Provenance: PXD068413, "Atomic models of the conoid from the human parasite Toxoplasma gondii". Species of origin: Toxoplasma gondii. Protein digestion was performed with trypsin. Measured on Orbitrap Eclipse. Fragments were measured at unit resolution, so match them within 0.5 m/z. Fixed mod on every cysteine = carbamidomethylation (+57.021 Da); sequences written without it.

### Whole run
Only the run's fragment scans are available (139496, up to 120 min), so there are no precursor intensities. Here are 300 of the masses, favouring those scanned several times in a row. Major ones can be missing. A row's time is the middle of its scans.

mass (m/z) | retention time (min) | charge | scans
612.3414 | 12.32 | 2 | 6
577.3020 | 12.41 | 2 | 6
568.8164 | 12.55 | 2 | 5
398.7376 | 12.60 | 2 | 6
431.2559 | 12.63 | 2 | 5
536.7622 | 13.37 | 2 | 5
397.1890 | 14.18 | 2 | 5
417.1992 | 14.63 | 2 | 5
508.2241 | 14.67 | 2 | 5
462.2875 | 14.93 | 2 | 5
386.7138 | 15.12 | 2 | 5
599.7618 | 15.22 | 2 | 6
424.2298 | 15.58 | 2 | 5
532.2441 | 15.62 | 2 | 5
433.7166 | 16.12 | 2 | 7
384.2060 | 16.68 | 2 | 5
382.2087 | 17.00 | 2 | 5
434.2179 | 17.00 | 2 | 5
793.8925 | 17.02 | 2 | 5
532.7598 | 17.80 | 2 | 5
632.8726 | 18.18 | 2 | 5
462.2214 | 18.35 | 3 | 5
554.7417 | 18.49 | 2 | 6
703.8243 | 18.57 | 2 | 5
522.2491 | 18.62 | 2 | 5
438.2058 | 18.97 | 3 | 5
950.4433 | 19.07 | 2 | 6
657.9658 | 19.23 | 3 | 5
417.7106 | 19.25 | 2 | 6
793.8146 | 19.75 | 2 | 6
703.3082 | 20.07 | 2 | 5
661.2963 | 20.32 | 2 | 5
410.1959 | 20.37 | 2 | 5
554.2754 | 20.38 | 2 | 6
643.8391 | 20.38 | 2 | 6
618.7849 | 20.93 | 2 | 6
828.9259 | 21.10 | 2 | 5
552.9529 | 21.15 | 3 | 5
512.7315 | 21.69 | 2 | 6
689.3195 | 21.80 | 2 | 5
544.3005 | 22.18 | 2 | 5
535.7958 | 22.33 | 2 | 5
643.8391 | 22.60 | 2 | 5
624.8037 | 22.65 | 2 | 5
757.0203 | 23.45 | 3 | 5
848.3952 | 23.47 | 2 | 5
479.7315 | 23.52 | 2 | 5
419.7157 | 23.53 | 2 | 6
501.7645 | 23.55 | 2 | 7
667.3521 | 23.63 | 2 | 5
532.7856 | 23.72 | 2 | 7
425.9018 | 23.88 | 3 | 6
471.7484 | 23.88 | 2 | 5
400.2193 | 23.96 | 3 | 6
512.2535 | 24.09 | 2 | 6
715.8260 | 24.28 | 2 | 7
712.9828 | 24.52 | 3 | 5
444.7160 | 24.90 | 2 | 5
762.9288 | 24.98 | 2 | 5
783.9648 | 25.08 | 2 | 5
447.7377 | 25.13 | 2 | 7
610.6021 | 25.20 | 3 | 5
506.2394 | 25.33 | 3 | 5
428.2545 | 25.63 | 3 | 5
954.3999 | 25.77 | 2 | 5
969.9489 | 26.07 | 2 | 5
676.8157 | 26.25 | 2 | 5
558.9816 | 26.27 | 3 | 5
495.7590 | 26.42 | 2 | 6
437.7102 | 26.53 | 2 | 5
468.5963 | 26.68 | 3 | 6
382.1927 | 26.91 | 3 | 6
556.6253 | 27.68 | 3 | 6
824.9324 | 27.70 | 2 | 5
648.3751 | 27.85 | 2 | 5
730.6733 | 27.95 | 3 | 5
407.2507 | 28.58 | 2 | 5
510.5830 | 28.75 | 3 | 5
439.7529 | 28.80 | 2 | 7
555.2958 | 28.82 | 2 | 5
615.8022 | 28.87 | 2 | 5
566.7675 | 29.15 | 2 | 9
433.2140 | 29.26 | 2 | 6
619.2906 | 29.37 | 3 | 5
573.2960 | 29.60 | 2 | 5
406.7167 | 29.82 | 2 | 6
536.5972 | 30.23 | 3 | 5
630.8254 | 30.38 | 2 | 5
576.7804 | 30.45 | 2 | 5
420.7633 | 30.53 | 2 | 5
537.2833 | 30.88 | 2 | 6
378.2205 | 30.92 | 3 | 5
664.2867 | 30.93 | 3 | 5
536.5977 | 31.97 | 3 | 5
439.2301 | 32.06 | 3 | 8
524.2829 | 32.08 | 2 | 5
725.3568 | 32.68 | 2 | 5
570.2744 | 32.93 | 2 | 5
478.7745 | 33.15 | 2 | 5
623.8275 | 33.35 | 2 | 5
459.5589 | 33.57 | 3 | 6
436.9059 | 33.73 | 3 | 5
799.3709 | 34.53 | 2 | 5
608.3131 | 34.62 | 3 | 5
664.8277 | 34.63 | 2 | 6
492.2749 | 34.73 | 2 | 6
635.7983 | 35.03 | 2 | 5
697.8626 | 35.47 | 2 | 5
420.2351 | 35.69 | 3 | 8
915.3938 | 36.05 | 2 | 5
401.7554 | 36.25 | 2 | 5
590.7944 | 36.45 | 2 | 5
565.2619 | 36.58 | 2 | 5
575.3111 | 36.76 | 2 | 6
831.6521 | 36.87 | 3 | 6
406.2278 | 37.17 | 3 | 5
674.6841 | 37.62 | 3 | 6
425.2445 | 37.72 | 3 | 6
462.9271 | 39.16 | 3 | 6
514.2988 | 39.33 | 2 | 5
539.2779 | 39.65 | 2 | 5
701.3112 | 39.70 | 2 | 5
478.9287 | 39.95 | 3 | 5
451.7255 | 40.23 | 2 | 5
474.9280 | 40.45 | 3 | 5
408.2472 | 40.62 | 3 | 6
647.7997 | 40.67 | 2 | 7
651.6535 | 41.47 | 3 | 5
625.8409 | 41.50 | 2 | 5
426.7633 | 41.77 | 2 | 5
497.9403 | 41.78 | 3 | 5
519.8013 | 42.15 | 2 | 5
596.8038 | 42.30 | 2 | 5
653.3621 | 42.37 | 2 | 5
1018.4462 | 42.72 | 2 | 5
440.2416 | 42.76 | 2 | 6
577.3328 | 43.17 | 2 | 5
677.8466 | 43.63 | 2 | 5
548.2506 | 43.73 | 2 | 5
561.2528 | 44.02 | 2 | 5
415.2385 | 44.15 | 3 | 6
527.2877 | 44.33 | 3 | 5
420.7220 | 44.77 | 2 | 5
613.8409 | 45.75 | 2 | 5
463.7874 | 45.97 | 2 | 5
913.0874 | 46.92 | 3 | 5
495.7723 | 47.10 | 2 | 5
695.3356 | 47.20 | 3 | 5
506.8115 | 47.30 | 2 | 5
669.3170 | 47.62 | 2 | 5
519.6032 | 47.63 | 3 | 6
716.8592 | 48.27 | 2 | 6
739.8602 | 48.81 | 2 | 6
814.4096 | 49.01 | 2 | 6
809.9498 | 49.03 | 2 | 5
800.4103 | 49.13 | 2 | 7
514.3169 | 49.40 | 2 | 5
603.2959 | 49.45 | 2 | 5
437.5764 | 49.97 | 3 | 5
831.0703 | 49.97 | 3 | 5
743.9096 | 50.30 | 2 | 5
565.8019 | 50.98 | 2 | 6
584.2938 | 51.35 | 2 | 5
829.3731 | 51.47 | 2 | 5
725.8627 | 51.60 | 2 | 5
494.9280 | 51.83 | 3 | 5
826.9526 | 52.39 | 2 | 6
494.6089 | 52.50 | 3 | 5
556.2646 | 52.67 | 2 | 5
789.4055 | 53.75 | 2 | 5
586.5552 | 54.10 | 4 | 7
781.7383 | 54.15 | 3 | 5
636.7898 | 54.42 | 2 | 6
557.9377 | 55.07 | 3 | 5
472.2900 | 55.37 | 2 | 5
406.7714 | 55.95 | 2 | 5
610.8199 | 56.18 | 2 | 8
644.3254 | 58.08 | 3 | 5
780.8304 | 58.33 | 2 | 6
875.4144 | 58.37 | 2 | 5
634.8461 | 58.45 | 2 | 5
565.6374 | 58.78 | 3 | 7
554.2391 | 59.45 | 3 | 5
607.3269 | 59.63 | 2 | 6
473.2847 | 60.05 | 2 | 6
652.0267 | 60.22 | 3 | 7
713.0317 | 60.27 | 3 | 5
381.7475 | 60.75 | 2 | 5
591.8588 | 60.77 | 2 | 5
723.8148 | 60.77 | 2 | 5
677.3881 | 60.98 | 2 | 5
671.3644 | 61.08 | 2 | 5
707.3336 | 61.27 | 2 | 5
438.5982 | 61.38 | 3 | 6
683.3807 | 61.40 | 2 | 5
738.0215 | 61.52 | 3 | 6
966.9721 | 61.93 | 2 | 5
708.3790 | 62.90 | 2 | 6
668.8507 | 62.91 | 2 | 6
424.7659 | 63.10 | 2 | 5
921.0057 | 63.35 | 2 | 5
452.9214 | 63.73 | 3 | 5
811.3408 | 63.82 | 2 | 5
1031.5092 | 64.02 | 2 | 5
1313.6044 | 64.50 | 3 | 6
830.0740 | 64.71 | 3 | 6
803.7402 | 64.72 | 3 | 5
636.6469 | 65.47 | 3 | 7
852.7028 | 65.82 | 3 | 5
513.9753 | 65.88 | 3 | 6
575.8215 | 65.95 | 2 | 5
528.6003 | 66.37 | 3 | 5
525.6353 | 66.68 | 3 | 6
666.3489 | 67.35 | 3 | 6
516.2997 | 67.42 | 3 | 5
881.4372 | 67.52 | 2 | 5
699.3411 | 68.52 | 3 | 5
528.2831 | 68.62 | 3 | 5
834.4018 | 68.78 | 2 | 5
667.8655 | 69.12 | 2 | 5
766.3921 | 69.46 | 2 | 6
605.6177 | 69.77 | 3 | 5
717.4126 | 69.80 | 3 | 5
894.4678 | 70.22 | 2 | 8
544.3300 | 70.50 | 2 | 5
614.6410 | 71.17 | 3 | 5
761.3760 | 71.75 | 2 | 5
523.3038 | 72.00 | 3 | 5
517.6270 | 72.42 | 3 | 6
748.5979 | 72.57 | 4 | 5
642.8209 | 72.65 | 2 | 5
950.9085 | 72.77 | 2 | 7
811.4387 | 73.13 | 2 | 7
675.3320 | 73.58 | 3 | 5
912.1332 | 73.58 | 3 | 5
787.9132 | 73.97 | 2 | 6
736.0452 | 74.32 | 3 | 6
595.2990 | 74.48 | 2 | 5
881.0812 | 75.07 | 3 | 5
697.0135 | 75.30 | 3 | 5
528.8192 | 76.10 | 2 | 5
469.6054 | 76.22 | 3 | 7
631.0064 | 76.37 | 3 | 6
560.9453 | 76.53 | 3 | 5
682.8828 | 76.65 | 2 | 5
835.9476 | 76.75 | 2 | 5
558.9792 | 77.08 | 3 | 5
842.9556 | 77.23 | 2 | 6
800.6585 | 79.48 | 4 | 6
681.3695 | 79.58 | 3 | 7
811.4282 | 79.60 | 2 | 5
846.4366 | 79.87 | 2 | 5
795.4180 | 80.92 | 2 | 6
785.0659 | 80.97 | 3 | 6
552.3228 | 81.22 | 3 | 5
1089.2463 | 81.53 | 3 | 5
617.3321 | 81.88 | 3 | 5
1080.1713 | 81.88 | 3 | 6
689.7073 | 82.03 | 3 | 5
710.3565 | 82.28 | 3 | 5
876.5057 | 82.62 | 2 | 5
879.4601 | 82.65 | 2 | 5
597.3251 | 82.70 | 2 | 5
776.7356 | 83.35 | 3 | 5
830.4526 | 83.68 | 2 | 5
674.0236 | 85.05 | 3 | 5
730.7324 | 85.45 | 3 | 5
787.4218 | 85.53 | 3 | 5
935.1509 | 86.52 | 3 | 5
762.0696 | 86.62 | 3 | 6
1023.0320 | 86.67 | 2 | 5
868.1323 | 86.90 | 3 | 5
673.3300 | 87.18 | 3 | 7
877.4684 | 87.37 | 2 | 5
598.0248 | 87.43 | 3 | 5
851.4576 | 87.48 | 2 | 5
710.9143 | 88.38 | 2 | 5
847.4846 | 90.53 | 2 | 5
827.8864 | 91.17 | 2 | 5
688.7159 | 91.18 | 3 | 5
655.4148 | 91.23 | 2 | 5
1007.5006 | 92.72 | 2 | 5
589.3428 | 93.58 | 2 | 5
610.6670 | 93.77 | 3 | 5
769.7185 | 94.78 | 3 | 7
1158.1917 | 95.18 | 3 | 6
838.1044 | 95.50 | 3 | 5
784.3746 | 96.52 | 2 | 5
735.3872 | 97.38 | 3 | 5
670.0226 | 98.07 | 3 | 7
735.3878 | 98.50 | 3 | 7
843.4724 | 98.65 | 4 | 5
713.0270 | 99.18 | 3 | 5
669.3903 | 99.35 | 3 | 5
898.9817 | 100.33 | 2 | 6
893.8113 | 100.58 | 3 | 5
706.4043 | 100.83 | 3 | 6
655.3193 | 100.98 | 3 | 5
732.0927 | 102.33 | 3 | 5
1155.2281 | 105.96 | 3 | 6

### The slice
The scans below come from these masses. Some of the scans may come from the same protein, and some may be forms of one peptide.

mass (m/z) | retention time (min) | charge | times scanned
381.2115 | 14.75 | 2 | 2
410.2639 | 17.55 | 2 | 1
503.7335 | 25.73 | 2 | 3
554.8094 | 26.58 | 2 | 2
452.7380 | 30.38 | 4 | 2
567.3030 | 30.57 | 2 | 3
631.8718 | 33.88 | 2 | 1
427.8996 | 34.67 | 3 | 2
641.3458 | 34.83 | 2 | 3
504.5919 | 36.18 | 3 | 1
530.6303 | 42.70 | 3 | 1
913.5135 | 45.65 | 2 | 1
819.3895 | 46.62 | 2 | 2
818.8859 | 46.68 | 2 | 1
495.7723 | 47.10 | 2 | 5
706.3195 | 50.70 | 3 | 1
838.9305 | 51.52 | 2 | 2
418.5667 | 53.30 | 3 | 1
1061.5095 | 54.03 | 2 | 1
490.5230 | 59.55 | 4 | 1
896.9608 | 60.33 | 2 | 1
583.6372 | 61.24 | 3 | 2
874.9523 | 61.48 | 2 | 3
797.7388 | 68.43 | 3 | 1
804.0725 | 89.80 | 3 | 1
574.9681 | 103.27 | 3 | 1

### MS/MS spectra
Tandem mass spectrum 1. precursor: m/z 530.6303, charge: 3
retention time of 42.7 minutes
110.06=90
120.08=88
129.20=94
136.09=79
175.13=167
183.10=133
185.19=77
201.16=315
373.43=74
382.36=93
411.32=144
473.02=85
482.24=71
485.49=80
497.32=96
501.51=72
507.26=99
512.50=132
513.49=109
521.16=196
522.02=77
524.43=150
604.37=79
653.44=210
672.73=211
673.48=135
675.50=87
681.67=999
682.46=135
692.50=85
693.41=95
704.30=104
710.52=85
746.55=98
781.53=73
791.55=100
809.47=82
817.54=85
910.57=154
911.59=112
Interpreted peaks:
681.67  y11++
201.16  a2+
653.44  y5+
175.13  y1+
524.43  y4+
411.32  y3+
791.55  b7-H2O+
507.26  y4-NH3+
382.36  y6-H2O++
110.06  imm. H
692.50  b6-H2O+
473.02  b12+++
710.52  b6+
809.47  b7+
781.53  y6+
482.24  b4+
Top hit: EVPRVEVQEIVHR
Confidence: secure, 99%
Protein: Alveolin domain containing intermediate filament IMC13 (ALV8, A0A125YG72)

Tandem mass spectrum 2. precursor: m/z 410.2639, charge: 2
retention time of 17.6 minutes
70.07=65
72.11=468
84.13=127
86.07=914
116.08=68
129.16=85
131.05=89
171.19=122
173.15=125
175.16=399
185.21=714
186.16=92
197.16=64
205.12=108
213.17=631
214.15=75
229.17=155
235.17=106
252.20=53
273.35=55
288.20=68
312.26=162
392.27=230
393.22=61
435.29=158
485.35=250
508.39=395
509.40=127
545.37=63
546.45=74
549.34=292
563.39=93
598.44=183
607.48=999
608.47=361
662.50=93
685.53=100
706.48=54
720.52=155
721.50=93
Interpreted peaks:
607.48  y5+
86.07  imm. L/I
185.21  a2+
213.17  b2+
175.16  y1+
508.39  y4+
608.47  y5+ isotope
392.27  y3-NH3+
312.26  y2+ or b3+
720.52  y6+
509.40  y4+ isotope
721.50  y6+ isotope
70.07  imm. P
393.22  y3-NH3+ isotope
Top hit: VLVVPHR
Confidence: secure, 98%
Protein: rRNA 2'-O-methyltransferase fibrillarin (TGME49_311430, A0A125YVR6)

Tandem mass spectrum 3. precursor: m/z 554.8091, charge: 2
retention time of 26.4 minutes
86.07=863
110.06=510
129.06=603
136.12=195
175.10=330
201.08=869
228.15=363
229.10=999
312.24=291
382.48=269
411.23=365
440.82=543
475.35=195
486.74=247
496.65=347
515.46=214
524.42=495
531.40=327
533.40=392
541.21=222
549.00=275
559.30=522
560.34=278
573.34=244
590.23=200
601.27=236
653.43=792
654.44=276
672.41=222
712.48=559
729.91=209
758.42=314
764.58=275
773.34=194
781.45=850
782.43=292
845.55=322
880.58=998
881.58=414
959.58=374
Against scan 1, the neutral mass is about 481.27 Da lighter. Recurring here: that scan's y1+, y3+, y4+, y5+ and y6+. Shifted by that mass, divided by the ion's charge: that scan's b6+ to 229.10 (b2+ here), y11++ to 440.82 (y7++ here).
Interpreted peaks:
229.10  b2+
880.58  y7+
201.08  a2+
86.07  imm. L/I
781.45  y6+
653.43  y5+
440.82  y7++
110.06  imm. H
524.42  y4+
881.58  y7+ isotope
411.23  y3+
175.10  y1+
782.43  y6+ isotope
312.24  y2+
654.44  y5+ isotope
382.48  y6-H2O++
Top hit: VEVQEIVHR
Confidence: secure, 99%
Protein: Alveolin domain containing intermediate filament IMC13 (ALV8, A0A125YG72)

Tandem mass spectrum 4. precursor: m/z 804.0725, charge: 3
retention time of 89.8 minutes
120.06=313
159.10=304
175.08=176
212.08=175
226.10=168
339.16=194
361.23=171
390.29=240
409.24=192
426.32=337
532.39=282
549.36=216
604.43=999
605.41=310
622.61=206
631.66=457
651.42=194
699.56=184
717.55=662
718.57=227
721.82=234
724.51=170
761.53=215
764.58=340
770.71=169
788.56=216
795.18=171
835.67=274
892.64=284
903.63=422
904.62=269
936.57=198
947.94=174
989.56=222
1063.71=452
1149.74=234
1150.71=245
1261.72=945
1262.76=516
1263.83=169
Interpreted peaks:
604.43  y6+
1261.72  y11+
717.55  y7+
1262.76  y11+ isotope
631.66  y11++
1063.71  y9+
903.63  y8+
764.58  b7+
426.32  b4+
605.41  y6+ isotope
159.10  imm. W
892.64  b9+
532.39  y9++
835.67  b8+
904.62  y8+ isotope
1149.74  b11+
718.57  y7+ isotope
989.56  b10+
788.56  y14++
622.61  y11-H2O++
651.42  b6+
409.24  b4-NH3+
699.56  y7-H2O+
175.08  y1+
212.08  b2+
361.23  y3+
Top hit: NPLTPQIAGPCPTCWLGSVSVR
Confidence: secure, 99%
Protein: Acyltransferase domain-containing protein (TGME49_223910, A0A125YL01)

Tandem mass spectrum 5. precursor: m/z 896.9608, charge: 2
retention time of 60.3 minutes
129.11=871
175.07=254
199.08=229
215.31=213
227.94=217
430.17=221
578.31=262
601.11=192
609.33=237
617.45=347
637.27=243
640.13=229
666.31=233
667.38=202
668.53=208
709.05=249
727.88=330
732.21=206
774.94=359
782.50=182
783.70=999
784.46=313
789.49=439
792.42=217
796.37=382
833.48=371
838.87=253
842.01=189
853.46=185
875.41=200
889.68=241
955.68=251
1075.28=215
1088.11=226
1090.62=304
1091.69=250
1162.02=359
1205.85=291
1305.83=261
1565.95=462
Interpreted peaks:
783.70  y13++
129.11  y1-H2O+
1565.95  y13+
789.49  y7+
1090.62  y9+
1305.83  y11+
838.87  y14-H2O++
1091.69  y9+ isotope
889.68  b7+
Top hit: VKPYTNWDVLTAEEK
Confidence: probable, 90%
Protein: Acyltransferase domain-containing protein (TGME49_223910, A0A125YL01)

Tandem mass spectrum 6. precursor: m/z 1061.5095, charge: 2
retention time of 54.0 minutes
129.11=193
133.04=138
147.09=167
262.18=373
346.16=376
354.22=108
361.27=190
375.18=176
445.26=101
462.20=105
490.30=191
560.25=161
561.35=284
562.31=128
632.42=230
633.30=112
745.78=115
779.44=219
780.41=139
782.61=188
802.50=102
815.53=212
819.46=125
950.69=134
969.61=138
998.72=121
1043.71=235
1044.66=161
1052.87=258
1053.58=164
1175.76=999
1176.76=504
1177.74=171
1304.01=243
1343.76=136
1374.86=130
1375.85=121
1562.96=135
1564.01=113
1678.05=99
Interpreted peaks:
1175.76  y11+
1176.76  y11+ isotope
346.16  b3+
262.18  y2+
561.35  y5+
1052.87  prec-H2O++
632.42  y6+
779.44  y7+
129.11  y1-H2O+
490.30  y4+
361.27  y3+
147.09  y1+
560.25  b5+
780.41  y7+ isotope
1343.76  b13+
1562.96  y15+
1374.86  y13+
562.31  y5+ isotope
819.46  b8+
1375.85  y13+ isotope
1564.01  y15+ isotope
633.30  y6+ isotope
802.50  b8-NH3+
445.26  b4+
1678.05  y16+
Top hit: ANCVDSTAKPEAVFAAEVDK
Confidence: secure, 99%
Protein: rRNA 2'-O-methyltransferase fibrillarin (TGME49_311430, A0A125YVR6)

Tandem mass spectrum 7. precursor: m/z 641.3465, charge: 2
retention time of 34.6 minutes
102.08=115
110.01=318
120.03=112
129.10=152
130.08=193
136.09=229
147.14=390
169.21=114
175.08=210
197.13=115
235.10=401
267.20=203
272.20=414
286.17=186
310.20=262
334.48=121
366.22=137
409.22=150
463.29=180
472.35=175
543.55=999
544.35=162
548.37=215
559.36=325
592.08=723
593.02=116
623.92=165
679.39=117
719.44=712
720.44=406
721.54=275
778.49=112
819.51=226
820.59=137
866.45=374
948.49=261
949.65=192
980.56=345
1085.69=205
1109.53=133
Interpreted peaks:
543.55  y9++
592.08  y10++
720.44  y6+
147.14  y1+
110.01  imm. H
310.20  y2+
948.49  y8+
136.09  imm. Y
819.51  y7+
1085.69  y9+
130.08  y1-NH3+
949.65  y8+ isotope
463.29  b4+
129.10  y1-H2O+
409.22  y3+
820.59  y7+ isotope
197.13  b2+
169.21  a2+
Top hit: VPHEVPVDVYK
Confidence: secure, 99%
Protein: Alveolin domain containing intermediate filament IMC13 (ALV8, A0A125YG72)

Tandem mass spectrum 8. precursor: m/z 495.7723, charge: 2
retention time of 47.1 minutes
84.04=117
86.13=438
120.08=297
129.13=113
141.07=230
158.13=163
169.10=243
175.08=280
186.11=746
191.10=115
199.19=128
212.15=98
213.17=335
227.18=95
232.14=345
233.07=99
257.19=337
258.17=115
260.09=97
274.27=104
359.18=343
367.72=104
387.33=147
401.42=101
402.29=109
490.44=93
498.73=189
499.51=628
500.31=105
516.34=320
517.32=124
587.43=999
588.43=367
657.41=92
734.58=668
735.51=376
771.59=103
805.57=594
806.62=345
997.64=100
Interpreted peaks:
587.43  y5+
186.11  b2+
734.58  y6+
805.57  y7+
86.13  imm. L/I
735.51  y6+ isotope
588.43  y5+ isotope
806.62  y7+ isotope
257.19  b3+
516.34  y4+
120.08  imm. F
175.08  y1+
169.10  b2-NH3+
158.13  a2+ or y1-NH3+
387.33  y3+
517.32  y4+ isotope
367.72  y6++
274.27  y2+
Top hit: ANAFAEIVR
Confidence: secure, 99%
Protein: Acyltransferase domain-containing protein (TGME49_223910, A0A125YL01)

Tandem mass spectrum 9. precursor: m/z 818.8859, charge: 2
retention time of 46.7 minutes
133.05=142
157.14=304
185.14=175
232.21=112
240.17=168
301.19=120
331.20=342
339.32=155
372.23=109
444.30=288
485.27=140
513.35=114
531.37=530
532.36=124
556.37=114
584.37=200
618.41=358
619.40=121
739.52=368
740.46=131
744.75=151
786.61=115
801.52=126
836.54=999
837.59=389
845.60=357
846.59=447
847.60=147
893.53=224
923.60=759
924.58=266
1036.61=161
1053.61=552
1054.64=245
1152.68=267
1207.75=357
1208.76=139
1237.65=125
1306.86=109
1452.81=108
Interpreted peaks:
1053.61  y9+
531.37  y5+
618.41  y6+
157.14  a2+
1152.68  y10+
1054.64  y9+ isotope
893.53  y8+
584.37  b6+
185.14  b2+
1036.61  y9-NH3+
339.32  b4-H2O+
485.27  b5+
532.36  y5+ isotope
619.40  y6+ isotope
513.35  y5-H2O+
556.37  a6+
1452.81  y13+
Top hit: AIGDQVCFQSPGTEK
Confidence: probable, 90%
Protein: sphingolipid 4-desaturase (TGME49_237200, S8EW61)

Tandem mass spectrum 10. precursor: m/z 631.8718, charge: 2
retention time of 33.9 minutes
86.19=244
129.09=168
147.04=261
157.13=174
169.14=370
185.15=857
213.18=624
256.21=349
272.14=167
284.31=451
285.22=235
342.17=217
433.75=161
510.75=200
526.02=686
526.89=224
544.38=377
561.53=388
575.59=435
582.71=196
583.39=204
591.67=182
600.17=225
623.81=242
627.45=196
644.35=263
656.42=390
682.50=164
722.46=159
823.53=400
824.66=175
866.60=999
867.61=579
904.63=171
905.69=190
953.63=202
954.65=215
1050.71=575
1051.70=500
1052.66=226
Interpreted peaks:
866.60  y7+
185.15  a2+
526.02  y9++
213.18  b2+
867.61  y7+ isotope
1050.71  y9+
284.31  b3+
575.59  y10++
544.38  y4+
256.21  a3+
147.04  y1+
623.81  prec-NH3++
129.09  y1-H2O+
433.75  y7++
Top hit: IVALNAHHFLK
Confidence: secure, 99%
Protein: rRNA 2'-O-methyltransferase fibrillarin (TGME49_311430, A0A125YVR6)

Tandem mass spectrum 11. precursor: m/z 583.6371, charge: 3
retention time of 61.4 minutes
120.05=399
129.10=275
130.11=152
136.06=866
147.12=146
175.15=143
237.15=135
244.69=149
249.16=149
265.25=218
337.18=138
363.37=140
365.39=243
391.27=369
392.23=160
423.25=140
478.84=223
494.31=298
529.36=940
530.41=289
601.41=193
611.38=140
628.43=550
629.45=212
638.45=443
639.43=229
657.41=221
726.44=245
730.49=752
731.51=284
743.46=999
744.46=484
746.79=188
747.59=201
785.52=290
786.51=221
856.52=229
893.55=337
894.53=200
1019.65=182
Interpreted peaks:
743.46  y6+
529.36  y4+
136.06  imm. Y
730.49  b7+
628.43  y5+
744.46  y6+ isotope
391.27  b4+
893.55  b8+
530.41  y4+ isotope
731.51  b7+ isotope
726.44  y6-NH3+
856.52  y7+
265.25  y4++
629.45  y5+ isotope
894.53  b8+ isotope
601.41  b6+
1019.65  y8+
244.69  b5++
175.15  y1+
237.15  b2+
Top hit: HVPGPIEYIDVPQER
Confidence: secure, 99%
Protein: Alveolin domain containing intermediate filament IMC13 (ALV8, A0A125YG72)

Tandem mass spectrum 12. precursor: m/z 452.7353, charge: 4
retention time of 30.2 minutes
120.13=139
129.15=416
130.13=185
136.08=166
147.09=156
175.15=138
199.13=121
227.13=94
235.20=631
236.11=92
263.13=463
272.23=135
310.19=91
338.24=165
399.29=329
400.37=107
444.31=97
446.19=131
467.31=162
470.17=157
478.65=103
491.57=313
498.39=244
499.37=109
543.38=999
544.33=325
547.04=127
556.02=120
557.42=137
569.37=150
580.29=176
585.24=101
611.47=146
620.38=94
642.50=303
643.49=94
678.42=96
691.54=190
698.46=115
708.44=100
Interpreted peaks:
129.15  a1+
399.29  b3+
491.57  y8++
498.39  b4+
580.29  y4+
136.08  imm. Y
338.24  y2+
467.31  y3+
569.37  b5+
175.15  y1+
556.02  y9++
698.46  b6+
499.37  b4+ isotope
400.37  b3+ isotope
708.44  y5+
620.38  y10++
Top hit: RLEVAEESGEKIEYR
Confidence: secure, 99%
Protein: rRNA 2'-O-methyltransferase fibrillarin (TGME49_311430, A0A125YVR6)

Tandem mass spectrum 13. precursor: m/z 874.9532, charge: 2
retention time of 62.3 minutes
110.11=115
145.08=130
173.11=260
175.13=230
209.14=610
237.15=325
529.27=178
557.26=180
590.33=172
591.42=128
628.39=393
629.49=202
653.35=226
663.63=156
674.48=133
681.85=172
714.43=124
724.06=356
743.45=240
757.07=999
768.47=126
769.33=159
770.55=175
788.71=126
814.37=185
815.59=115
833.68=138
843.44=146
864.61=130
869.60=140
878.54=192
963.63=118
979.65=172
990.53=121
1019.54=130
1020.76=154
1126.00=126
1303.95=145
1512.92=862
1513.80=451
Same neutral mass as scan 11, at another charge. Shared peaks include that scan's b2+, y1+, y4+, y5+, y6+ and y8+.
Interpreted peaks:
757.07  y13++
1512.92  y13+
209.14  a2+
1513.80  y13+ isotope
628.39  y5+
237.15  b2+
743.45  y6+
175.13  y1+
629.49  y5+ isotope
529.27  y4+
1019.54  y8+
Top hit: HVPGPIEYIDVPQER
Confidence: probable, 90%
Protein: Alveolin domain containing intermediate filament IMC13 (ALV8, A0A125YG72)

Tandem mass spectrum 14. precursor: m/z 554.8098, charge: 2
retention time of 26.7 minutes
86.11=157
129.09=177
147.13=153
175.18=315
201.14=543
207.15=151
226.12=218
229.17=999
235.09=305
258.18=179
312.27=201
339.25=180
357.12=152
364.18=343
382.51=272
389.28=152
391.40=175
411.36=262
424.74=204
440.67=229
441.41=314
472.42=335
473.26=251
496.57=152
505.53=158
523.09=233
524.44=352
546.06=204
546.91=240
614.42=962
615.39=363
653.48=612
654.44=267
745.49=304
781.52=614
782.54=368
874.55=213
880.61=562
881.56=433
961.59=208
Same precursor as scan 3 and at about the same time. Recurring here: scan 3's b2+, y1+, y2+, y3+, y4+, y5+, y6+ and y7+.
Interpreted peaks:
229.17  b2+
781.52  y6+
653.48  y5+
880.61  y7+
201.14  a2+
782.54  y6+ isotope
524.44  y4+
175.18  y1+
382.51  y6-H2O++
654.44  y5+ isotope
411.36  y3+
546.06  prec-H2O++
312.27  y2+
391.40  y6++
505.53  y8++
86.11  imm. L/I
496.57  y8-H2O++
Top hit: VEVQEIVHR
Confidence: secure, 99%
Protein: Alveolin domain containing intermediate filament IMC13 (ALV8, A0A125YG72)

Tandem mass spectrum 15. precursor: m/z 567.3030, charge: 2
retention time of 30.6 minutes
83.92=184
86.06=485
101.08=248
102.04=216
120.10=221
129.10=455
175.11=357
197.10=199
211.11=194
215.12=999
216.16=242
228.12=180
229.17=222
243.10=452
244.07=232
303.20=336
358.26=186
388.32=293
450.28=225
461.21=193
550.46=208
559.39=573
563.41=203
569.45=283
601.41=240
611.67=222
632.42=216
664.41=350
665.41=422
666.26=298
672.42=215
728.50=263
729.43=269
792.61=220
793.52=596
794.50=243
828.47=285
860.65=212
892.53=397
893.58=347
Interpreted peaks:
215.12  a2+
86.06  imm. L/I
243.10  b2+
175.11  y1+
664.41  y5+
303.20  y2+
450.28  y3+
563.41  y4+
Top hit: EIVQTLM[Oxidation]QR
Confidence: secure, 99%
Protein: Acyltransferase domain-containing protein (TGME49_223910, A0A125YL01)

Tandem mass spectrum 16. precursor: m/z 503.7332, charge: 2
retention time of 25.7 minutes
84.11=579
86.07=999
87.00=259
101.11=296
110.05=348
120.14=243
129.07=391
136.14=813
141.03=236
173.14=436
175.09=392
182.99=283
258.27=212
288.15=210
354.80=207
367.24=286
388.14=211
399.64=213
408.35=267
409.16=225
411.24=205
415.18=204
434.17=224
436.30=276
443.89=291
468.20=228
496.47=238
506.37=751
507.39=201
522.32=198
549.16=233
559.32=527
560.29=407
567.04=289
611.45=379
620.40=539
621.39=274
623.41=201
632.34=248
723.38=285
Interpreted peaks:
136.14  imm. Y
175.09  y1+
611.45  y5+
496.47  y4+
354.80  y6++
Top hit: GPGSPDSYAR
Confidence: favoured, 80%
Could also be: something else [outside chance, 20%]
Protein: Zinc finger (CCCH type) motif-containing protein (TGME49_246200, S8ENH7), if the peptide is right

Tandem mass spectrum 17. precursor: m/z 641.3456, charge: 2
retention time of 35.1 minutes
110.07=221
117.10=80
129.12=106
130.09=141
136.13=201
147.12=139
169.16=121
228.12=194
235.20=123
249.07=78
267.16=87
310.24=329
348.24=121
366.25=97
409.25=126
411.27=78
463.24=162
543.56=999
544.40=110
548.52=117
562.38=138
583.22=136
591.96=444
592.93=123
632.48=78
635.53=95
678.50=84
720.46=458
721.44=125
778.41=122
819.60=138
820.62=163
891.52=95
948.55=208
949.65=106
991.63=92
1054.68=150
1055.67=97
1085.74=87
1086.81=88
Same precursor as scan 7 and at about the same time. The peaks in common include scan 7's y2+, y3+, y6+, y7+, y8+, y9+, y9++ and y10++.
Interpreted peaks:
543.56  y9++
720.46  y6+
591.96  y10++
310.24  y2+
110.07  imm. H
948.55  y8+
136.13  imm. Y
463.24  b4+
130.09  y1-NH3+
147.12  y1+
562.38  b5+
819.60  y7+
409.25  y3+
721.44  y6+ isotope
169.16  a2+
129.12  y1-H2O+
949.65  y8+ isotope
1085.74  y9+
632.48  prec-H2O++
Top hit: VPHEVPVDVYK
Confidence: secure, 99%
Protein: Alveolin domain containing intermediate filament IMC13 (ALV8, A0A125YG72)

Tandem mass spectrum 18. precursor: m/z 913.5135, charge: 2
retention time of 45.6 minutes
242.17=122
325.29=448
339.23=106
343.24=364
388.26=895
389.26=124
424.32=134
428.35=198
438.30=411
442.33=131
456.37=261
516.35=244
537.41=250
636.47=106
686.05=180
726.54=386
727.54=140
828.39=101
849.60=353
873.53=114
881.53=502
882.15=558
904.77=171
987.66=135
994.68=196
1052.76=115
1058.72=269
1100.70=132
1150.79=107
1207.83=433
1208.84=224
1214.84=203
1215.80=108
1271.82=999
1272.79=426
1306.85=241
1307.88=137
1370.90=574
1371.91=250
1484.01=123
Interpreted peaks:
1271.82  y13+
388.26  y4+
1370.90  y14+
325.29  b4-H2O+
1272.79  y13+ isotope
438.30  b5-H2O+
726.54  y7+
343.24  b4+
1058.72  y10+
456.37  b5+
537.41  b6-H2O+
1371.91  y14+ isotope
516.35  y5+
1214.84  y12+
428.35  a5+
686.05  y14++
904.77  prec-H2O++
727.54  y7+ isotope
987.66  y9+
1100.70  b12+
389.26  y4+ isotope
1484.01  y15+
242.17  b3+
873.53  y8+
1215.80  y12+ isotope
636.47  y13++
Top hit: LGATIVGGVANM[Oxidation]PIKPGSK
Confidence: secure, 99%
Protein: rRNA 2'-O-methyltransferase fibrillarin (TGME49_311430, A0A125YVR6)

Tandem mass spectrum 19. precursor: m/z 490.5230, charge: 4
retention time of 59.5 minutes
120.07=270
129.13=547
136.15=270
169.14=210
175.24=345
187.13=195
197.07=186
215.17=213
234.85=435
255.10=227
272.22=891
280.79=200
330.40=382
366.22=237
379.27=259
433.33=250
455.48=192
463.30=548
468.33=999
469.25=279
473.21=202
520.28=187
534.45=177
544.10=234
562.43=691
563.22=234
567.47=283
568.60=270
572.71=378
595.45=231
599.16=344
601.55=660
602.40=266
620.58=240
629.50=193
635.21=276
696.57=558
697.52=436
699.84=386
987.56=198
Compared with scan 17, this peptide measures about 677.39 Da heavier. Shared peaks include scan 17's b4+ and b5+. Shifted by that mass: that scan's y2+ to 987.56 (y8+ here).
Interpreted peaks:
468.33  y4+
272.22  y2+
562.43  b5+
601.55  y10++
696.57  y6+
463.30  b4+
234.85  y4++
699.84  y12++
175.24  y1+
567.47  y5+
469.25  y4+ isotope
136.15  imm. Y
544.10  y9++
169.14  a2+
987.56  y8+
Top hit: VPHEVPVDVYKEVPVPR
Confidence: secure, 99%
Protein: Alveolin domain containing intermediate filament IMC13 (ALV8, A0A125YG72)

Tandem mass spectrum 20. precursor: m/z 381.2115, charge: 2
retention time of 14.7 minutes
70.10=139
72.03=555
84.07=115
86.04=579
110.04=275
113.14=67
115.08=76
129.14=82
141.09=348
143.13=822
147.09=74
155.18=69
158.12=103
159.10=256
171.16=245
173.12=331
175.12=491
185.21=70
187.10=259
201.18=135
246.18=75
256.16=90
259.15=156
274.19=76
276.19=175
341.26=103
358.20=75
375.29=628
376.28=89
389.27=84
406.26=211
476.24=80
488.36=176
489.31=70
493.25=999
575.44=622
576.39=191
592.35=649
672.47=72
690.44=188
Interpreted peaks:
375.29  y3+
575.44  y5+
86.04  imm. L/I
72.03  imm. V
175.12  y1+
187.10  b2+
159.10  a2+
576.39  y5+ isotope
690.44  y6+
488.36  y4+
276.19  y2+
259.15  y2-NH3+
158.12  y1-NH3+
256.16  b3-H2O+
376.28  y3+ isotope
274.19  b3+
358.20  y3-NH3+
246.18  a3+
672.47  y6-H2O+
489.31  y4+ isotope
Top hit: ADSLVTR
Confidence: secure, 99%
Protein: rRNA 2'-O-methyltransferase fibrillarin (TGME49_311430, A0A125YVR6)

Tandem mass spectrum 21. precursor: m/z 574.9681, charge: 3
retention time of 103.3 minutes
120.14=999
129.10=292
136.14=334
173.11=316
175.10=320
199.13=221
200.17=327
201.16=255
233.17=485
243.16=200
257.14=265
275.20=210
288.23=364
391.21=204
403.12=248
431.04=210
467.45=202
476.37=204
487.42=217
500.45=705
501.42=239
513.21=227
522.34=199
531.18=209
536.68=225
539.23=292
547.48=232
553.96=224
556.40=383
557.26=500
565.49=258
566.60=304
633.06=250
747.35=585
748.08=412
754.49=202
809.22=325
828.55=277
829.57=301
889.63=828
Interpreted peaks: nothing assigned
Top hit: no confident match

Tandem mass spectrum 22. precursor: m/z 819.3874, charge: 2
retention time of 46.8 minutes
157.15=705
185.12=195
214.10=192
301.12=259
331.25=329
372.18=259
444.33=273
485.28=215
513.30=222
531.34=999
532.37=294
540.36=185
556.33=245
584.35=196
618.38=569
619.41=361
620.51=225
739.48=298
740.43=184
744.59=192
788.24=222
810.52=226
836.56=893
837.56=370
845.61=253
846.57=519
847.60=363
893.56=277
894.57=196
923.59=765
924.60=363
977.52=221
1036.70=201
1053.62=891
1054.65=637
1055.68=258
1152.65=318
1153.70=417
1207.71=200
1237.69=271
Interpreted peaks:
531.34  y5+
1053.62  y9+
157.15  a2+
1054.65  y9+ isotope
618.38  y6+
1152.65  y10+
532.37  y5+ isotope
893.56  y8+
556.33  a6+
513.30  y5-H2O+
485.28  b5+
584.35  b6+
894.57  y8+ isotope
185.12  b2+
214.10  a3+
Top hit: AIGDQVCFQSPGTEK picked at isotope +1
Confidence: probable, 90%
Protein: sphingolipid 4-desaturase (TGME49_237200, S8EW61)

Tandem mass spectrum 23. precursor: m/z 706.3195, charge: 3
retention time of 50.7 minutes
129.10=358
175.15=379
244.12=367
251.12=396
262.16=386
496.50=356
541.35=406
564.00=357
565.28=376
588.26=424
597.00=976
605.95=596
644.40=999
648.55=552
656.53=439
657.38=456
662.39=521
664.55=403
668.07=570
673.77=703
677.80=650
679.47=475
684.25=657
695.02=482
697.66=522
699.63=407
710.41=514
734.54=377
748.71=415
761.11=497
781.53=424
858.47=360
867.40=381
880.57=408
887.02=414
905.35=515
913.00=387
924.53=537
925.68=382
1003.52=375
Interpreted peaks:
597.00  y10++
924.53  b9+
662.39  y5+
710.41  b7+
699.63  b13++
251.12  b2+
262.16  y2+
925.68  b9+ isotope
175.15  y1+
Top hit: HLAEDSGVDPDNM[Oxidation]GTWISR picked at isotope +1
Confidence: outside chance, 35%
Could also be: [Gln->pyro-Glu]-QQNRSSPGSQADQCERSAK [outside chance, 20%]; something else [uncertain, 45%]
The fragments do not clearly separate these candidates.
Protein: Apicomplexan specific, related protein (TGME49_219500, S8FZF3), if the peptide is right

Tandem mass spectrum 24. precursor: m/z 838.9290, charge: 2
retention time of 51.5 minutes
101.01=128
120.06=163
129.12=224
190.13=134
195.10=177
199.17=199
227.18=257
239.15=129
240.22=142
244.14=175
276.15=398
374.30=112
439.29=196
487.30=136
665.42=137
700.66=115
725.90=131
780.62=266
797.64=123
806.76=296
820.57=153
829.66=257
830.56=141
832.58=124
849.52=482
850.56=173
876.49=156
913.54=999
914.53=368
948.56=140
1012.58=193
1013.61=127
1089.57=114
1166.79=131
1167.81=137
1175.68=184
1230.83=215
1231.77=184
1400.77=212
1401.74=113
Interpreted peaks:
913.54  y8+
914.53  y8+ isotope
227.18  b2+
129.12  y1-H2O+
199.17  a2+
1012.58  y9+
1175.68  y10+
120.06  imm. F
665.42  b5+
725.90  y12++
1013.61  y9+ isotope
374.30  b3+
Top hit: LLFQYVPQM[Oxidation]HEGAK
Confidence: probable, 90%
Protein: Nucleoside-triphosphatase 1 (NTP3, Q27893) (or a close relative)

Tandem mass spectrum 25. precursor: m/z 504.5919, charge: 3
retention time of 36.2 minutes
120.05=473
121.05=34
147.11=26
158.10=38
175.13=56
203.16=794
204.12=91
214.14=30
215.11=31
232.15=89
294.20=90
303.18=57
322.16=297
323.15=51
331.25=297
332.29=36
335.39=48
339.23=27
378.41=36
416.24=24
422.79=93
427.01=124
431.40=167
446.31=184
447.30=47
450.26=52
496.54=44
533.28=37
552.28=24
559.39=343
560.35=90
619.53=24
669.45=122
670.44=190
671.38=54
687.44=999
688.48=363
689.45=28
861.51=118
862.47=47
Interpreted peaks: nothing assigned
Top hit: unidentified

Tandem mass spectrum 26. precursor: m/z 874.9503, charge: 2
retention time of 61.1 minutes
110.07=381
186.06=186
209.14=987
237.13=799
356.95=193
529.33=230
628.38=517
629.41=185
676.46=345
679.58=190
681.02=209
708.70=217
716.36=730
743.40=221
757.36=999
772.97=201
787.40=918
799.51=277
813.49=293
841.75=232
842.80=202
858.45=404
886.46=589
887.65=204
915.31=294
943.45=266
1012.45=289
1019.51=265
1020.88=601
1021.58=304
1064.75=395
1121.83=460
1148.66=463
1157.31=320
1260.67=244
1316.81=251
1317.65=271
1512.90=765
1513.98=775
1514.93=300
Same neutral mass as scan 11, at another charge and at about the same time. The peaks in common include scan 11's b2+, y4+, y5+, y6+ and y8+.
Interpreted peaks:
757.36  y13++
209.14  a2+
237.13  b2+
1513.98  y13+ isotope
1512.90  y13+
628.38  y5+
1148.66  y9+
1121.83  b10+
1317.65  b12+
1019.51  y8+
529.33  y4+
743.40  y6+
708.70  y12++
356.95  b7-H2O++
629.41  y5+ isotope
Top hit: HVPGPIEYIDVPQER
Confidence: secure, 99%
Protein: Alveolin domain containing intermediate filament IMC13 (ALV8, A0A125YG72)

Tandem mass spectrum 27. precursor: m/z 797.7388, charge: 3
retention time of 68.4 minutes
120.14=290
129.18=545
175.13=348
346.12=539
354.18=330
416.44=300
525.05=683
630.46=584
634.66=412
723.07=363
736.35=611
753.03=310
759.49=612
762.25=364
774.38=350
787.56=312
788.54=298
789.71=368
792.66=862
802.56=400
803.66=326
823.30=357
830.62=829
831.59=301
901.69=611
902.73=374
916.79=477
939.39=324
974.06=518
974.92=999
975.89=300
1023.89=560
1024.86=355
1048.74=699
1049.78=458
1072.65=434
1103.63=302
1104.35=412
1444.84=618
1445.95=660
Relative to scan 6, the neutral mass is about 269.19 Da heavier. The peaks in common include that scan's b3+. Shifted by that mass: scan 6's y1+ to 416.44 (y3+ here), y3+ to 630.46 (y5+ here), y4+ to 759.49 (y6+ here), y5+ to 830.62 (y7+ here), y6+ to 901.69 (y8+ here).
Interpreted peaks:
830.62  y7+
1048.74  y9+
525.05  y9++ or y14+++
1445.95  y13+ isotope
1444.84  y13+
759.49  y6+
736.35  y20+++
901.69  y8+
630.46  y5+
1023.89  y19++
346.12  b3+
974.06  y18++
916.79  y17++
1049.78  y9+ isotope
902.73  y8+ isotope
723.07  y13++
774.38  y21+++
175.13  y1+
1103.63  y20++
831.59  y7+ isotope
416.44  y3+
120.14  imm. F
Top hit: ANCVDSTAKPEAVFAAEVDKLR
Confidence: secure, 99%
Protein: rRNA 2'-O-methyltransferase fibrillarin (TGME49_311430, A0A125YVR6)

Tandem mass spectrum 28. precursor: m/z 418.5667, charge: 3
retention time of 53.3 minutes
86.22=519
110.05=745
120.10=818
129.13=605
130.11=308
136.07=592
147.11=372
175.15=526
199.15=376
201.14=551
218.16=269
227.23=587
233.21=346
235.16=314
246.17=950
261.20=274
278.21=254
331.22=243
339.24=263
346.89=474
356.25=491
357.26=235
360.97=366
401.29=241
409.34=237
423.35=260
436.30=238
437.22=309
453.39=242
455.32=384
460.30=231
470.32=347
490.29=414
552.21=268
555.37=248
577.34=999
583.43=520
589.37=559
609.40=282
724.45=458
Interpreted peaks:
246.17  y2+
589.37  y5+
175.15  y1+
86.22  imm. L/I
356.25  b3+
490.29  y4+
455.32  b4+
339.24  b3-NH3+
Top hit: QNIVPIVEDAR
Confidence: secure, 99%
Protein: rRNA 2'-O-methyltransferase fibrillarin (TGME49_311430, A0A125YVR6)

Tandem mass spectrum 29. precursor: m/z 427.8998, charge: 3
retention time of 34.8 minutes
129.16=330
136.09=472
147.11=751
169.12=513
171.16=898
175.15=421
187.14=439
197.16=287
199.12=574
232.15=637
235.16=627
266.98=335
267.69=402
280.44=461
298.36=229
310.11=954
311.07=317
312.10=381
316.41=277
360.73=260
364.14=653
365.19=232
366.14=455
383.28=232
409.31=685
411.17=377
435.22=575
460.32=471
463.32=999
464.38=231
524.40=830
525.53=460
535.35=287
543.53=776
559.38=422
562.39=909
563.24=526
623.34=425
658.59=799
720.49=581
The same neutral mass as scan 7, at another charge and at about the same time. The peaks in common include scan 7's b2+, b4+, y1+, y2+, y3+, y6+ and y9++.
Interpreted peaks:
463.32  b4+
310.11  y2+
562.39  b5+
524.40  y4+
543.53  y9++
147.11  y1+
409.31  y3+
232.15  b4++
720.49  y6+
169.12  a2+
136.09  imm. Y
623.34  y5+
312.10  y5++
129.16  y1-H2O+
197.16  b2+
360.73  y6++
464.38  b4+ isotope
Top hit: VPHEVPVDVYK
Confidence: secure, 99%
Protein: Alveolin domain containing intermediate filament IMC13 (ALV8, A0A125YG72)

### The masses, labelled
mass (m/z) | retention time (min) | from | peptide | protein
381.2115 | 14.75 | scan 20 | ADSLVTR | rRNA 2'-O-methyltransferase fibrillarin (A0A125YVR6)
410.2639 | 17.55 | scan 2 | VLVVPHR | rRNA 2'-O-methyltransferase fibrillarin (A0A125YVR6)
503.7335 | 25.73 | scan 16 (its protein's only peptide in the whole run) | GPGSPDSYAR (uncertain) | Zinc finger (CCCH type) motif-containing protein (S8ENH7), if the peptide is right (rests on one peptide)
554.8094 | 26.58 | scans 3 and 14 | VEVQEIVHR | ALV8
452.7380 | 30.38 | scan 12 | RLEVAEESGEKIEYR | rRNA 2'-O-methyltransferase fibrillarin (A0A125YVR6)
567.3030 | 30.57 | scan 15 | EIVQTLM[Oxidation]QR | Acyltransferase domain-containing protein (A0A125YL01)
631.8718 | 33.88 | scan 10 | IVALNAHHFLK | rRNA 2'-O-methyltransferase fibrillarin (A0A125YVR6)
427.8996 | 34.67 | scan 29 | VPHEVPVDVYK | ALV8
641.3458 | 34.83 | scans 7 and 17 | VPHEVPVDVYK | ALV8
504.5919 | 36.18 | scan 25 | unassigned | -
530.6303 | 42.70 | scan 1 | EVPRVEVQEIVHR | ALV8
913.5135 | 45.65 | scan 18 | LGATIVGGVANM[Oxidation]PIKPGSK | rRNA 2'-O-methyltransferase fibrillarin (A0A125YVR6)
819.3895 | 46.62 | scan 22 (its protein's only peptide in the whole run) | AIGDQVCFQSPGTEK picked at isotope +1 | sphingolipid 4-desaturase (S8EW61) (rests on one peptide)
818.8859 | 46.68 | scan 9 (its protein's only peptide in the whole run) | AIGDQVCFQSPGTEK | sphingolipid 4-desaturase (S8EW61) (rests on one peptide)
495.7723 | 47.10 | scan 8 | ANAFAEIVR | Acyltransferase domain-containing protein (A0A125YL01)
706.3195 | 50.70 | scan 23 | HLAEDSGVDPDNM[Oxidation]GTWISR picked at isotope +1 (only a guess) | Apicomplexan specific, related protein (S8FZF3), if the peptide is right
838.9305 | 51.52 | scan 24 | LLFQYVPQM[Oxidation]HEGAK | NTP3 (or a close relative)
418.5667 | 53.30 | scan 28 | QNIVPIVEDAR | rRNA 2'-O-methyltransferase fibrillarin (A0A125YVR6)
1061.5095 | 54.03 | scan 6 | ANCVDSTAKPEAVFAAEVDK | rRNA 2'-O-methyltransferase fibrillarin (A0A125YVR6)
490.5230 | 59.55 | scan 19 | VPHEVPVDVYKEVPVPR | ALV8
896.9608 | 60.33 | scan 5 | VKPYTNWDVLTAEEK | Acyltransferase domain-containing protein (A0A125YL01)
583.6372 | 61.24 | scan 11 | HVPGPIEYIDVPQER | ALV8
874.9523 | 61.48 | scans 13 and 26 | HVPGPIEYIDVPQER | ALV8
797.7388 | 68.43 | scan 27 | ANCVDSTAKPEAVFAAEVDKLR | rRNA 2'-O-methyltransferase fibrillarin (A0A125YVR6)
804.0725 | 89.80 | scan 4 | NPLTPQIAGPCPTCWLGSVSVR | Acyltransferase domain-containing protein (A0A125YL01)
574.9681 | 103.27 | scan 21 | unassigned | -

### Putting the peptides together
- Scans 1, 3, 7, 11, 13, 14, 17, 19, 26 and 29: 5 peptides of Alveolin domain containing intermediate filament IMC13 (ALV8, A0A125YG72). These scans cover residues 100-112, 178-192 and 280-296 of its 398 residues.
- Scans 2, 6, 10, 12, 18, 20, 27 and 28: 8 peptides of rRNA 2'-O-methyltransferase fibrillarin (TGME49_311430, A0A125YVR6). These scans cover residues 69-75, 86-92, 105-119, 128-146, 192-202, 229-239 and 250-271 of its 304 residues.
- Scans 4, 5, 8 and 15: 4 peptides of Acyltransferase domain-containing protein (TGME49_223910, A0A125YL01). These scans cover residues 40-54, 330-338, 349-370 and 372-380 of its 388 residues.